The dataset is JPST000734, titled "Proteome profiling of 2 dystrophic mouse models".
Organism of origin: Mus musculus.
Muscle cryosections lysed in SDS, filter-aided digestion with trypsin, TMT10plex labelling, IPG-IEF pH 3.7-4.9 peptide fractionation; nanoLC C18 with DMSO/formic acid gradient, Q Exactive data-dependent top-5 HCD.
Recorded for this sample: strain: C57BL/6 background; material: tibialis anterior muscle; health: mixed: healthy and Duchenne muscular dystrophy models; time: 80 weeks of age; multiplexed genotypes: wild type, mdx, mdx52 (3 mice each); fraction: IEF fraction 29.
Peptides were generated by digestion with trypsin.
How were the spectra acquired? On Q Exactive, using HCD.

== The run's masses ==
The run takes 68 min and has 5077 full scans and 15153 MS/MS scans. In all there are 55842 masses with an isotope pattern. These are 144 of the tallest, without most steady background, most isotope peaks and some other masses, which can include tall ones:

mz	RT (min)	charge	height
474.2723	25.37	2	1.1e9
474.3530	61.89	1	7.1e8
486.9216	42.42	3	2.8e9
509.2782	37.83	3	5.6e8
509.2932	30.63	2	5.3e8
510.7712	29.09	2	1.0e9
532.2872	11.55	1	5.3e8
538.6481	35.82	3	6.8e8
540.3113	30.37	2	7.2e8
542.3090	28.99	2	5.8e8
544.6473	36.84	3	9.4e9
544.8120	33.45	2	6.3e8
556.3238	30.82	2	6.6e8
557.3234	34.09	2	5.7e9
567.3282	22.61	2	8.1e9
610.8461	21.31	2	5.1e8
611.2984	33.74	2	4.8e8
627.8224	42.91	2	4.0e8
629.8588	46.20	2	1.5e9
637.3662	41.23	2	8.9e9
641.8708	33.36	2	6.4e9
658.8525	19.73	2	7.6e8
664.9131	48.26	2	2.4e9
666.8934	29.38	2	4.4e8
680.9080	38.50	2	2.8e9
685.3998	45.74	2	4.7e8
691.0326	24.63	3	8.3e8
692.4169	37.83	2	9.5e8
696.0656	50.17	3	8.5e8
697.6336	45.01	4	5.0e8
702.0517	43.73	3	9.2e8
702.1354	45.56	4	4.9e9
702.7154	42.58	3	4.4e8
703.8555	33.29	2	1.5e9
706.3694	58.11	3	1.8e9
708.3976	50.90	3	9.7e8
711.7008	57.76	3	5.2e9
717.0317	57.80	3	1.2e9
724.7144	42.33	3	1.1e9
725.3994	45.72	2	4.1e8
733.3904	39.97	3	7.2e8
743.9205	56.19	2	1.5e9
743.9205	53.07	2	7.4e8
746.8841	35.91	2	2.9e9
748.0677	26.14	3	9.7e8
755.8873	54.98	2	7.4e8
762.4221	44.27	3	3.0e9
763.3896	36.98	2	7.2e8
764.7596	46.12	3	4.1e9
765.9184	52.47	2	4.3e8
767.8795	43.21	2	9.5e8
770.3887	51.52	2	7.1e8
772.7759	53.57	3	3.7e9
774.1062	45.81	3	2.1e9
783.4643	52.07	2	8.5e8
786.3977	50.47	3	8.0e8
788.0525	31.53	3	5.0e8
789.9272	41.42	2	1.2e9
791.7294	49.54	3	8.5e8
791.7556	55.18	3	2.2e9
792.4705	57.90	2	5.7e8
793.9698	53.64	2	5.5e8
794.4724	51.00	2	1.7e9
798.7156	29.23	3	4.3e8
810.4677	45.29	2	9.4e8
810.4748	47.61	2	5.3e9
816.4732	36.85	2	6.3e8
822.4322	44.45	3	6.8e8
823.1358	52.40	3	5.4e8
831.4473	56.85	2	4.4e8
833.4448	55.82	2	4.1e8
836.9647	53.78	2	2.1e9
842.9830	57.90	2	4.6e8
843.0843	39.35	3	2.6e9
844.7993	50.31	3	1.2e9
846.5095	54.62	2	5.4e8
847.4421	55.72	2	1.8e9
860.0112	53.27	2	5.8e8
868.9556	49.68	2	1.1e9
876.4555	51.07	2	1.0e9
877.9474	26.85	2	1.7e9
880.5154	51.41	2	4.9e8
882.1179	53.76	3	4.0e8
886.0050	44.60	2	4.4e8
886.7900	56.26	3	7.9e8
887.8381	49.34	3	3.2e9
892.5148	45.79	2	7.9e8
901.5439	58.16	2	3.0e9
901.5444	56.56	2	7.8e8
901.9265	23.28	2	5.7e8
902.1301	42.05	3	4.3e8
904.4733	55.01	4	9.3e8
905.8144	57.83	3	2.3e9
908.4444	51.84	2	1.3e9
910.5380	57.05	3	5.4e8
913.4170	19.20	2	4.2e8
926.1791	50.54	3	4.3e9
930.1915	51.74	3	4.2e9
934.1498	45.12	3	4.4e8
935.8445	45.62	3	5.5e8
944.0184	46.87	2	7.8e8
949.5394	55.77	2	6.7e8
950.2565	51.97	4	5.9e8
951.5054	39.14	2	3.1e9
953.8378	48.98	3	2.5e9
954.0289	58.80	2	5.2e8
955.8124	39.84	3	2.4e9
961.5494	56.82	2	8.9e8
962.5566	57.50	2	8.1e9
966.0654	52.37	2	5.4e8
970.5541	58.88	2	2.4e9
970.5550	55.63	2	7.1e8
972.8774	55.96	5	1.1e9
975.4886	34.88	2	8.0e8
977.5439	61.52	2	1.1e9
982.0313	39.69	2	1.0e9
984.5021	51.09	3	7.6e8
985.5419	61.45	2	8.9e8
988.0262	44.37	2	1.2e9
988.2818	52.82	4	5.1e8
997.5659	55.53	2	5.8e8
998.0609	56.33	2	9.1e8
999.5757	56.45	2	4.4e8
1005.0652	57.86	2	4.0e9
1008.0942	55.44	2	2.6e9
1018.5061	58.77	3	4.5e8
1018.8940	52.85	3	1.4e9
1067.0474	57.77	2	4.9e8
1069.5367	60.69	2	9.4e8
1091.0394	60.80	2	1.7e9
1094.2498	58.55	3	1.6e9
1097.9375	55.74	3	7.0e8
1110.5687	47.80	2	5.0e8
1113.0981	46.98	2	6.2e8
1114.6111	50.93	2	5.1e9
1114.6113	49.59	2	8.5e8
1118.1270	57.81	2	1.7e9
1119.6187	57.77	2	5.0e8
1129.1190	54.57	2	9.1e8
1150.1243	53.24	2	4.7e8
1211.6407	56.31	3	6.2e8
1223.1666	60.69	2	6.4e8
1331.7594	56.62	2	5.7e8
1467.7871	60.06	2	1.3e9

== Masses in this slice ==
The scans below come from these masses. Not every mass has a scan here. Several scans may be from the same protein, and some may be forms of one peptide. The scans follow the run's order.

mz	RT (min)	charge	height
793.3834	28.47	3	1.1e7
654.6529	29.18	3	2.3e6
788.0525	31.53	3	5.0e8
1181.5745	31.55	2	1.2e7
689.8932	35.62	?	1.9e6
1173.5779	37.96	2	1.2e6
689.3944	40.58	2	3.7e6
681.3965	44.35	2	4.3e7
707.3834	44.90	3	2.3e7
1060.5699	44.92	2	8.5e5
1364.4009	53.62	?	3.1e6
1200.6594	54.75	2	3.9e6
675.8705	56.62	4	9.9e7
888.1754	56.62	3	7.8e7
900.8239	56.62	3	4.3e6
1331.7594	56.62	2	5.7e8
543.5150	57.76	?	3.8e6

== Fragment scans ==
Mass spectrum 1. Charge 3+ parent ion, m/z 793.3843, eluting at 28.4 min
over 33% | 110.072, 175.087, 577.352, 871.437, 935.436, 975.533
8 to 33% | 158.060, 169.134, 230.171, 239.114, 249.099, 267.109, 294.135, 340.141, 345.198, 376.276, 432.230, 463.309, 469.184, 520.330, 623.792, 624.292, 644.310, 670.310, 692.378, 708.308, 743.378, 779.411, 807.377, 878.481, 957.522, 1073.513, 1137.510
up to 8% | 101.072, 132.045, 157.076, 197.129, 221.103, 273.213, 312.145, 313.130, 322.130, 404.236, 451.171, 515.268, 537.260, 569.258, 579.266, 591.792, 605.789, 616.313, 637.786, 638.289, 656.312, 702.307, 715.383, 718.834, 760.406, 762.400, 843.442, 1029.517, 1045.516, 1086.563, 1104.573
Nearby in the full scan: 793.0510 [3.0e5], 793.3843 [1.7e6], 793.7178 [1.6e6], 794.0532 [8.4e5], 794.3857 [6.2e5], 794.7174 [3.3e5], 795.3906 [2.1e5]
Peptide call: [TMT6plex]-DSM[Oxidation]EVQW[Oxidation]HEPVSDGGSK[TMT6plex]
How sure: 0.90
Source protein: Titin (Ttn, A2ASS6)
Fragment annotation:
imm(Q)	101.072
imm(H)	110.072
internal PV-CO	169.134
internal PV	197.129
cleaved tag	230.171
internal HE-CO	239.114
internal HE-H2O	249.099
internal HE	267.109
internal W[Oxidation]H-CO	312.145
internal W[Oxidation]H	340.141
b1+	345.198
y1+	376.276
a2+	404.236
b2+	432.230
internal W[Oxidation]HE-H2O	451.171
y2+	463.309
internal W[Oxidation]HE	469.184
b3-CH4SO+	515.268
y3+	520.330
y4+	577.352
b3+	579.266
b8++	637.786
b8++ isotope	638.289
b4-CH4SO+	644.310
y5+	692.378
b9++	702.307
b4+	708.308
b5-CH4SO+	743.378
y6+	779.411
b5+	807.377
b6-CH4SO+	871.437
y7+	878.481
b6+	935.436
y8-H2O+	957.522
y8+	975.533
b7-CH4SO+	1073.513
y9-H2O+	1086.563
y9+	1104.573
b7+	1137.510

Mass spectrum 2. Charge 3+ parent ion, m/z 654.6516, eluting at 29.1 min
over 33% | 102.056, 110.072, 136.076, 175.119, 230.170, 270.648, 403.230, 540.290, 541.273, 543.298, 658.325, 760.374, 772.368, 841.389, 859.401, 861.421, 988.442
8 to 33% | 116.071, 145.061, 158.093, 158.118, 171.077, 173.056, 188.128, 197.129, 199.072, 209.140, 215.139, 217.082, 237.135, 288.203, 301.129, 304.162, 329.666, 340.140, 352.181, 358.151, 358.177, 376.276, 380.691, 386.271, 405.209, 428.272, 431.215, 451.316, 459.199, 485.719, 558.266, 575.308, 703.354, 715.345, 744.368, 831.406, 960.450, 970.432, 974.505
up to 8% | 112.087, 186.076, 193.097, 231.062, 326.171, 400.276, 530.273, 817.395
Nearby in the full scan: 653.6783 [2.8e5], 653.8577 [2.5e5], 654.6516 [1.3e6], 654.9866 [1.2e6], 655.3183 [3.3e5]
Peptide call: [TMT6plex]-PTDDGGSEITGYHVER
How sure: 0.99
Source protein: Titin (Ttn, A2ASS6)
Fragment annotation:
imm(E)	102.056
imm(H)	110.072
imm(R-NH3)	112.087
imm(Y)	136.076
internal GS	145.061
y1-NH3+	158.093
internal DG	173.056
y1+	175.119
internal IT-H2O	197.129
internal TD-H2O	199.072
internal HV-CO	209.140
internal IT	215.139
internal TD	217.082
cleaved tag	230.170
internal DD	231.062
internal HV	237.135
y4++	270.648
internal YH	301.129
y2+	304.162
y5++	352.181
internal GYH	358.151
y6++	380.691
a2+	400.276
y3+	403.230
b2+	428.272
y7++	431.215
internal TGYH	459.199
y4+	540.290
b3+	543.298
b4+	658.325
y5+	703.354
b5+	715.345
a6+	744.368
y6+	760.374
b6+	772.368
a7+	831.406
b7-H2O+	841.389
b7+	859.401
y7+	861.421
a8+	960.450
b8-H2O+	970.432
y8+	974.505
b8+	988.442

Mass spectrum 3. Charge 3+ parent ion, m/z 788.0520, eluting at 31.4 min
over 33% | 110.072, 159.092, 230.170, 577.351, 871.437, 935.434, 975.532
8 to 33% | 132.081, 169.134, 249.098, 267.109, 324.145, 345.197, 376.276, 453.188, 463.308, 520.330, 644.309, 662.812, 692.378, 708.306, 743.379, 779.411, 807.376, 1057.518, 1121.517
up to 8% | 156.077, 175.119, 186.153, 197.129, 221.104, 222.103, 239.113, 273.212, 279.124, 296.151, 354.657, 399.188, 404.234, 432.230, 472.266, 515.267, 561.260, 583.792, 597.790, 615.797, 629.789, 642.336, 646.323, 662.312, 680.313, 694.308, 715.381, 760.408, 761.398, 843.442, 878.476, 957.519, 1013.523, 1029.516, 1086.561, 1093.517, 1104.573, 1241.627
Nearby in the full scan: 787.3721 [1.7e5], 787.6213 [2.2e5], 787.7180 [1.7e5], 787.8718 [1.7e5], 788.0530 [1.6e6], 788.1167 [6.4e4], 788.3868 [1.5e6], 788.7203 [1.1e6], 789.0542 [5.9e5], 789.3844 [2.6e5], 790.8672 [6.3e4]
Against scan 1, the neutral mass is about 16.00 Da lighter. Recurring here: scan 1's y2+, y3+, y4+, y5+, y6+, y7+, y8+ and y9+. Shifted by that mass, divided by the ion's charge: scan 1's b7+ to 1121.517, b8++ to 629.789, b9++ to 694.308.
Peptide call: [TMT6plex]-DSM[Oxidation]EVQWHEPVSDGGSK[TMT6plex]
How sure: 0.99
Source protein: Titin (Ttn, A2ASS6)
Fragment annotation:
imm(H)	110.072
imm(W)	159.092
internal PV-CO	169.134
internal PV	197.129
cleaved tag	230.170
internal HE-CO	239.113
internal HE-H2O	249.098
internal HE	267.109
internal WH-CO	296.151
internal WH	324.145
b1+	345.197
y1+	376.276
internal PVSD	399.188
a2+	404.234
b2+	432.230
internal WHE	453.188
y2+	463.308
b3-CH4SO+	515.267
y3+	520.330
b3-H2O+	561.260
y4+	577.351
b8++	629.789
y15+++	644.309
a4+	680.313
y5+	692.378
b9++	694.308
b4+	708.306
b5-CH4SO+	743.379
y6-H2O+	761.398
y6+	779.411
b5+	807.376
b6-CH4SO+	871.437
y7+	878.476
b6+	935.434
y8-H2O+	957.519
y8+	975.532
b7-CH4SO+	1057.518
y9-H2O+	1086.561
a7+	1093.517
y9+	1104.573
b7+	1121.517
y10+	1241.627

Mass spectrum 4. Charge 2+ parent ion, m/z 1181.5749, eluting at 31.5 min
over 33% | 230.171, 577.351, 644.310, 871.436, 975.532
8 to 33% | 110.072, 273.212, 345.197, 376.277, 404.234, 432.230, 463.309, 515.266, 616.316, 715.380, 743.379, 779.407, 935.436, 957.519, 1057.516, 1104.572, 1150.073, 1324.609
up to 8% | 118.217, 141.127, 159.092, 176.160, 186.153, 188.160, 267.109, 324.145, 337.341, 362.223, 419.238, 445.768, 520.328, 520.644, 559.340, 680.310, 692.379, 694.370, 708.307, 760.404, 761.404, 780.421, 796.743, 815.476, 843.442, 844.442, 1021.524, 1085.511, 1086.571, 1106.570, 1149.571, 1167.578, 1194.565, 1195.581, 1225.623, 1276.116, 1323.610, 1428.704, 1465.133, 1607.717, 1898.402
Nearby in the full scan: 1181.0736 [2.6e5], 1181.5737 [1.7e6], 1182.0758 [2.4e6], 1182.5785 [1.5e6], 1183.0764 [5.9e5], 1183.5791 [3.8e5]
Same neutral mass as scan 3, in a different charge state and at about the same time. The peaks in common include that scan's y1+, y2+, y3+, y4+, y5+, y6+, y8+ and y9+.
Peptide call: [TMT6plex]-DSM[Oxidation]EVQWHEPVSDGGSK[TMT6plex]
How sure: 0.99
Source protein: Titin (Ttn, A2ASS6)
Fragment annotation:
imm(H)	110.072
imm(W)	159.092
cleaved tag	230.171
internal HE	267.109
internal WH	324.145
b1+	345.197
y1+	376.277
a2+	404.234
b2+	432.230
y2+	463.309
b3-CH4SO+	515.266
y3+	520.328
y4-H2O+	559.340
y4+	577.351
b4-CH4SO+	644.310
a4+	680.310
y5+	692.379
b4+	708.307
b5-CH4SO+	743.379
y6-H2O+	761.404
y6+	779.407
b6-CH4SO+	871.436
b6+	935.436
y8-H2O+	957.519
y8+	975.532
b7-CH4SO+	1057.516
y9-H2O+	1086.571
y9+	1104.572
prec-CH4SO++	1149.571
b9-CH4SO+	1323.610

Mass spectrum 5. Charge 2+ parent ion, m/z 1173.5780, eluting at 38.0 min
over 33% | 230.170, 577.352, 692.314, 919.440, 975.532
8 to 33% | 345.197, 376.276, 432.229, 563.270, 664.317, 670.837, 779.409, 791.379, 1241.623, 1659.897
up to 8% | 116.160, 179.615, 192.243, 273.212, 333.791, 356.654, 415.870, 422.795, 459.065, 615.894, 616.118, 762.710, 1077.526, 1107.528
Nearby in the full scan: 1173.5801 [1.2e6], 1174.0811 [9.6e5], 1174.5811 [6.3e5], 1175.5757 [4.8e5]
Compared with scan 3, the neutral mass is about 15.99 Da lighter. Recurring here: scan 3's b1+, b2+, y1+, y4+, y6+, y8+ and y10+. Moved by the same mass: scan 3's b4+ to 692.314, b5+ to 791.379, b6+ to 919.440.
Peptide call: [TMT6plex]-DSMEVQWHEPVSDGGSK[TMT6plex]
How sure: 0.99
Source protein: Titin (Ttn, A2ASS6)
Fragment annotation:
cleaved tag	230.170
b1+	345.197
y1+	376.276
b2+	432.229
b3+	563.270
y4+	577.352
a4+	664.317
b4+	692.314
y6+	779.409
b5+	791.379
b6+	919.440
y8+	975.532
y10+	1241.623

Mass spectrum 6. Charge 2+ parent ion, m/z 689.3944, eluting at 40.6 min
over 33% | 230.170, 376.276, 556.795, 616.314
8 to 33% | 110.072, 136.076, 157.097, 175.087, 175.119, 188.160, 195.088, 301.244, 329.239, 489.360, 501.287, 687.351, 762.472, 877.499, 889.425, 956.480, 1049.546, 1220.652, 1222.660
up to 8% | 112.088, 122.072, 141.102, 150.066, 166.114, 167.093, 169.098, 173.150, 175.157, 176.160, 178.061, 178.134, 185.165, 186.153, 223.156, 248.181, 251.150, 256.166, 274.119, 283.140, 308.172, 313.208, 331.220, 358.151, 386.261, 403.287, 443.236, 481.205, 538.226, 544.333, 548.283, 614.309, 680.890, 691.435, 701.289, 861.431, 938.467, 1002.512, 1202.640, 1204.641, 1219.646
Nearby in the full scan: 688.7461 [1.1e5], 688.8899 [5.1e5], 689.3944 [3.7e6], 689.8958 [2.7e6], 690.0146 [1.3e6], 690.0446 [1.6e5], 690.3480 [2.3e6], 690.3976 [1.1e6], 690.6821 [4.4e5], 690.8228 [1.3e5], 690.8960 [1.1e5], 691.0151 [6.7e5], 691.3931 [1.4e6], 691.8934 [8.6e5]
Peptide call: [TMT6plex]-VGDDAW[Oxidation]IK[TMT6plex]
How sure: 0.90
Source protein: Titin (Ttn, A2ASS6)
Fragment annotation:
cleaved tag	230.170
a1+	301.244
b1+	329.239
y1+	376.276
b2+	386.261
y2+	489.360
b3+	501.287
b4+	616.314
b5+	687.351
y3+	691.435
y4+	762.472
a6+	861.431
y5+	877.499
b6+	889.425
b7+	1002.512
y7+	1049.546

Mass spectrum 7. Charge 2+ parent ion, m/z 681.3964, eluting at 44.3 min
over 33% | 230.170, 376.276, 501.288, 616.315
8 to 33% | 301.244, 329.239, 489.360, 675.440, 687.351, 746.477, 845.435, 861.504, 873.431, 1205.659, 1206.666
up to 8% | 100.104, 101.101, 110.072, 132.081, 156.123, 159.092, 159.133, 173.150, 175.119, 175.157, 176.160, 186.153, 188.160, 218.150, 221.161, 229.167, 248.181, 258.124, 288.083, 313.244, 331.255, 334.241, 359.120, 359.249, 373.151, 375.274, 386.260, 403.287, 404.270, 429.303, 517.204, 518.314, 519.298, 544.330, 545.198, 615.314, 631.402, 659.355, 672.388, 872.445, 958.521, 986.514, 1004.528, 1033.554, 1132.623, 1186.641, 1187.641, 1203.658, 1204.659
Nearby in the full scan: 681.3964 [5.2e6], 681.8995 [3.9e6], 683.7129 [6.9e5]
Compared with scan 6, this peptide measures about 16.00 Da lighter. The peaks in common include that scan's b1+, b2+, b3+, b4+, b5+, y1+ and y2+. Moved by the same mass: scan 6's b6+ to 873.431, b7+ to 986.514, y3+ to 675.440, y4+ to 746.477, y5+ to 861.504.
Peptide call: [TMT6plex]-VGDDAWIK[TMT6plex]
How sure: 0.99
Source protein: Titin (Ttn, A2ASS6)
Fragment annotation:
imm(W)	159.092
cleaved tag	230.170
internal AW	258.124
internal GDD	288.083
a1+	301.244
b1+	329.239
internal GDDA	359.120
y1-NH3+	359.249
internal DAW	373.151
y1+	376.276
b2+	386.260
y2+	489.360
b3+	501.288
b4+	616.315
a5+	659.355
prec-H2O++	672.388
y3+	675.440
b5+	687.351
y4+	746.477
a6+	845.435
y5+	861.504
b6+	873.431
y6-H2O+	958.521
b7+	986.514
y7+	1033.554

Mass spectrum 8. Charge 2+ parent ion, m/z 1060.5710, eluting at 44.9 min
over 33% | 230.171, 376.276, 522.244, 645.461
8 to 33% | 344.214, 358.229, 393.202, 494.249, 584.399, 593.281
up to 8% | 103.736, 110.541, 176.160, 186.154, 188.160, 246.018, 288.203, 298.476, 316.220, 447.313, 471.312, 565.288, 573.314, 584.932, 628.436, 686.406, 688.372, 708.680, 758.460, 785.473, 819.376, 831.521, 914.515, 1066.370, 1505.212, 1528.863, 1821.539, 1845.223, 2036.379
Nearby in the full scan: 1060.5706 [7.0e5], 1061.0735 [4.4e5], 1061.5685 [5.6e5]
Peptide call: [TMT6plex]-M[Dioxidation]EAPEIELDADLRK[TMT6plex]
How sure: 0.90
Source protein: Titin (Ttn, A2ASS6)
Fragment annotation:
cleaved tag	230.171
y1+	376.276
b1+	393.202
a2+	494.249
b2+	522.244
a3+	565.288
b3+	593.281
y3-NH3+	628.436
y3+	645.461
b5+	819.376
y5+	831.521

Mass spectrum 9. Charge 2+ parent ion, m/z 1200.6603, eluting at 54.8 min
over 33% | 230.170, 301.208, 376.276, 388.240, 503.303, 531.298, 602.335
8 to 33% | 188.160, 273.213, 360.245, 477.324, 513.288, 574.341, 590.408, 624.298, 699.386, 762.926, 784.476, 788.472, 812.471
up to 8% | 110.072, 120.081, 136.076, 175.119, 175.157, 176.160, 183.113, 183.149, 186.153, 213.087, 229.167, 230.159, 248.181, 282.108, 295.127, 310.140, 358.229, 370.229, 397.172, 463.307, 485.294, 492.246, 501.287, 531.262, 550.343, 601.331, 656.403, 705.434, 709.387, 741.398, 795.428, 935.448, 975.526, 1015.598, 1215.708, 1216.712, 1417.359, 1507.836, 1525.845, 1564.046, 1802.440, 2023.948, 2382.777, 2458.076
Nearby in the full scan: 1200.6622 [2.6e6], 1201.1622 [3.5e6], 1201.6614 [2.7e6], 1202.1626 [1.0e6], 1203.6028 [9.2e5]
Peptide call: [TMT6plex]-ASE[Methyl]APLPPDSLNIM[Oxidation]DITK[TMT6plex]
How sure: 0.80
Close rivals: [TMT6plex]-ASE[Methyl]APLP[Oxidation]PDSLNIMDITK[TMT6plex] (confidence 0.05); [TMT6plex]-ASE[Methyl]APLPP[Oxidation]DSLNIMDITK[TMT6plex] (confidence 0.05)
The site of the modification is ambiguous.
Source protein: Titin (Ttn, A2ASS6)
Fragment annotation (best match):
internal PD	213.087
cleaved tag	230.170
a1+	273.213
b1+	301.208
internal PPD	310.140
a2+	360.245
b2-H2O+	370.229
y1+	376.276
b2+	388.240
internal PPDS	397.172
y2+	477.324
a3+	503.303
b3-H2O+	513.288
b3+	531.298
a4+	574.341
y3+	590.408
b4+	602.335
internal PPDSLN	624.298
b5+	699.386
y4+	705.434
a6+	784.476
y5-CH4SO+	788.472
b6+	812.471
y7-CH4SO+	1015.598
y9-CH4SO+	1215.708
y9-CH4SO+ isotope	1216.712

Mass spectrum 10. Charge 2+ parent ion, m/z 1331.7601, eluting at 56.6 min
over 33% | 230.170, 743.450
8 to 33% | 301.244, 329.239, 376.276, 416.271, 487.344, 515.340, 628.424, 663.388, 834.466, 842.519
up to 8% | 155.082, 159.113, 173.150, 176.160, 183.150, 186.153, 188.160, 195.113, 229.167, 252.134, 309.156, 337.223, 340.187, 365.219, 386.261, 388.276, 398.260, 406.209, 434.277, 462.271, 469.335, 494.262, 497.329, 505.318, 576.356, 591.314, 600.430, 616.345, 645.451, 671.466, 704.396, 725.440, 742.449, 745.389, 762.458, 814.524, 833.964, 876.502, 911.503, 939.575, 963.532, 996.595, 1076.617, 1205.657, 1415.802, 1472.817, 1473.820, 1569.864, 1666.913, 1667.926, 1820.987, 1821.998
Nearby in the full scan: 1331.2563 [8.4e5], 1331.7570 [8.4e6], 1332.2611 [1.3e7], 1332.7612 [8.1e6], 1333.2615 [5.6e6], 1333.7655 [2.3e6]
Peptide call: [TMT6plex]-VSVLDVPGPPGPIEISNVSAEK[TMT6plex]
How sure: 0.99
Source protein: Titin (Ttn, A2ASS6)
Fragment annotation:
internal PG	155.082
internal PP	195.113
cleaved tag	230.170
internal PGP	252.134
a1+	301.244
internal GPPG	309.156
b1+	329.239
internal PIE	340.187
internal PGPI	365.219
y1+	376.276
a2+	388.276
b2-H2O+	398.260
internal PGPPG	406.209
b2+	416.271
internal PPGPI	462.271
a3+	487.344
internal PGPIE	494.262
b3-H2O+	497.329
y2+	505.318
b3+	515.340
y3+	576.356
internal PPGPIE	591.314
a4+	600.430
b4+	628.424
y4+	663.388
b5-H2O+	725.440
b5+	743.450
y5+	762.458
a6+	814.524
y14++	833.964
y14++ isotope	834.466
b6+	842.519
y6+	876.502
b7+	939.575
y7+	963.532
b8+	996.595
y8+	1076.617
y9+	1205.657
y11+	1415.802
y12+	1472.817
y12+ isotope	1473.820
y13+	1569.864
y14+	1666.913
y14+ isotope	1667.926
y16+	1820.987
y16+ isotope	1821.998

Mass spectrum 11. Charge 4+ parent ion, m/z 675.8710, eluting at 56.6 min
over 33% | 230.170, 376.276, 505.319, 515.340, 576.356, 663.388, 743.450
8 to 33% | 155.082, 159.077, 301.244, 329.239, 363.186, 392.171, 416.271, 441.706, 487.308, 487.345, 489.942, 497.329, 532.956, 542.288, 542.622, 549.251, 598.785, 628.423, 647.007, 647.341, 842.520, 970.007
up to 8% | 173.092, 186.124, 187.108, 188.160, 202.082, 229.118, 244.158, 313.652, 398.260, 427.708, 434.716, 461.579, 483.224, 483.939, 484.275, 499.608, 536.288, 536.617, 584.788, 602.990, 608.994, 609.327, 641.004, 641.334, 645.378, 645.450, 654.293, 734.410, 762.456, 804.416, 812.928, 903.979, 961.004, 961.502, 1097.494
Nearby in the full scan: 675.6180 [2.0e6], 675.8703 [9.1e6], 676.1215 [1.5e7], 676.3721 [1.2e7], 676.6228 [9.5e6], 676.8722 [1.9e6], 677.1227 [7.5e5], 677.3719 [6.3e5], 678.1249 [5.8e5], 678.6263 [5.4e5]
Against scan 10, the neutral mass is about 37.95 Da heavier. Shared peaks include scan 10's b4+, b5+, b6+, y1+, y2+, y3+, y4+ and y5+.
Peptide call: [TMT6plex]-VSVLDVPGPPGPIEISNVSAEK[TMT6plex] plus a calcium ion in place of two protons (+37.947 Da), site not determined
How sure: 0.90
Source protein: Titin (Ttn, A2ASS6)
Fragment annotation:
internal PG	155.082
internal SA	159.077
internal SV	187.108
internal SN	202.082
internal LD	229.118
cleaved tag	230.170
y2-H2O++	244.158
a1+	301.244
b1+	329.239
y1+	376.276
b2-H2O+	398.260
b2+	416.271
y2-H2O+	487.308
a3+	487.345
b3-H2O+	497.329
y2+	505.319
b3+	515.340
y3+	576.356
b4+	628.423
y4-H2O+	645.378
y4+	663.388
b5+	743.450
y5+	762.456
y13++	804.416
b6+	842.520

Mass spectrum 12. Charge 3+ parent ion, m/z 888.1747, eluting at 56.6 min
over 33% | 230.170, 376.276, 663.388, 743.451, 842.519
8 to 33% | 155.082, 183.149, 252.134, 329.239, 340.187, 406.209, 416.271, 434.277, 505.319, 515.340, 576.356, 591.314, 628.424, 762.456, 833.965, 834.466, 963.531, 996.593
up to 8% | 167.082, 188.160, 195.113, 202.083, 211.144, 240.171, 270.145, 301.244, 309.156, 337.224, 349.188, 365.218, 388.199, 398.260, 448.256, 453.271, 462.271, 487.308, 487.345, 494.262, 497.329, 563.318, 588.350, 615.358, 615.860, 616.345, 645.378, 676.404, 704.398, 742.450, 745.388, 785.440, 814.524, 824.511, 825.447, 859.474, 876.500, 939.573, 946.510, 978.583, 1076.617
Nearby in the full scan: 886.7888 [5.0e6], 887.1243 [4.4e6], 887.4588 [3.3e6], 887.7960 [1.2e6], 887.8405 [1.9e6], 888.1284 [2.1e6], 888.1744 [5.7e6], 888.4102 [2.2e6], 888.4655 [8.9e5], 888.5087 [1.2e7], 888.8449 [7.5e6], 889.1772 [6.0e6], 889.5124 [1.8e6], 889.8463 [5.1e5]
Same neutral mass as scan 10, at another charge and at about the same time. Recurring here: scan 10's y2+, y3+, y4+, y5+, y6+, y7+, y8+ and y14++.
Peptide call: [TMT6plex]-VSVLDVPGPPGPIEISNVSAEK[TMT6plex]
How sure: 0.99
Source protein: Titin (Ttn, A2ASS6)
Fragment annotation:
internal PG	155.082
internal PI-CO	183.149
internal PP	195.113
internal SN	202.083
internal PI	211.144
cleaved tag	230.170
internal PGP	252.134
a1+	301.244
internal GPPG	309.156
b1+	329.239
internal PIE	340.187
internal PGPP	349.188
internal PGPI	365.218
y1+	376.276
b2-H2O+	398.260
internal PGPPG	406.209
b2+	416.271
internal PIEI	453.271
internal PPGPI	462.271
y2-H2O+	487.308
a3+	487.345
internal PGPIE	494.262
b3-H2O+	497.329
y2+	505.319
b3+	515.340
y3+	576.356
internal PPGPIE	591.314
b4+	628.424
y4-H2O+	645.378
y4+	663.388
b5+	743.451
y5+	762.456
y13++	785.440
a6+	814.524
b6-H2O+	824.511
y14-NH3++	825.447
y14++	833.965
y14++ isotope	834.466
b6+	842.519
y6-NH3+	859.474
y6+	876.500
b7+	939.573
y7-NH3+	946.510
y7+	963.531
b8-H2O+	978.583
b8+	996.593
y8+	1076.617

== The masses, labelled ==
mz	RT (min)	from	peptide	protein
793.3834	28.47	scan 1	[TMT6plex]-DSM[Oxidation]EVQW[Oxidation]HEPVSDGGSK[TMT6plex]	Ttn
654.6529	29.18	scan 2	[TMT6plex]-PTDDGGSEITGYHVER	Ttn
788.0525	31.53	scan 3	[TMT6plex]-DSM[Oxidation]EVQWHEPVSDGGSK[TMT6plex]	Ttn
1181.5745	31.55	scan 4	[TMT6plex]-DSM[Oxidation]EVQWHEPVSDGGSK[TMT6plex]	Ttn
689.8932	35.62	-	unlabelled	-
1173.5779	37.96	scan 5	[TMT6plex]-DSMEVQWHEPVSDGGSK[TMT6plex]	Ttn
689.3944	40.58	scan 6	[TMT6plex]-VGDDAW[Oxidation]IK[TMT6plex]	Ttn
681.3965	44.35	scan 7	[TMT6plex]-VGDDAWIK[TMT6plex]	Ttn
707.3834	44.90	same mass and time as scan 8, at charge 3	[TMT6plex]-M[Dioxidation]EAPEIELDADLRK[TMT6plex]	Ttn
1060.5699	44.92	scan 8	[TMT6plex]-M[Dioxidation]EAPEIELDADLRK[TMT6plex]	Ttn
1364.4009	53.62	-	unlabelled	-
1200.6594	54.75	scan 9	[TMT6plex]-ASE[Methyl]APLPPDSLNIM[Oxidation]DITK[TMT6plex] (site uncertain)	Ttn
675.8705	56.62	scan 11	[TMT6plex]-VSVLDVPGPPGPIEISNVSAEK[TMT6plex] with a calcium ion in place of two protons (+37.947 Da); the site is not settled	Ttn
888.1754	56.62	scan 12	[TMT6plex]-VSVLDVPGPPGPIEISNVSAEK[TMT6plex]	Ttn
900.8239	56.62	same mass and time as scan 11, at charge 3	[TMT6plex]-VSVLDVPGPPGPIEISNVSAEK[TMT6plex] and a calcium ion in place of two protons (+37.947 Da), position not fixed by the fragments	Ttn
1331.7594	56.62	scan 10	[TMT6plex]-VSVLDVPGPPGPIEISNVSAEK[TMT6plex]	Ttn
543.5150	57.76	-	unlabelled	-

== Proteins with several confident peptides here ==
- Scans 1, 2, 3, 4, 5, 6, 7, 8, 9, 10, 11 and 12: 6 peptides of Titin (Ttn, A2ASS6). These scans cover residues 22256-22277, 22384-22399, 22503-22510, 22750-22767, 24144-24160 and 26891-26904 of its 35213 residues.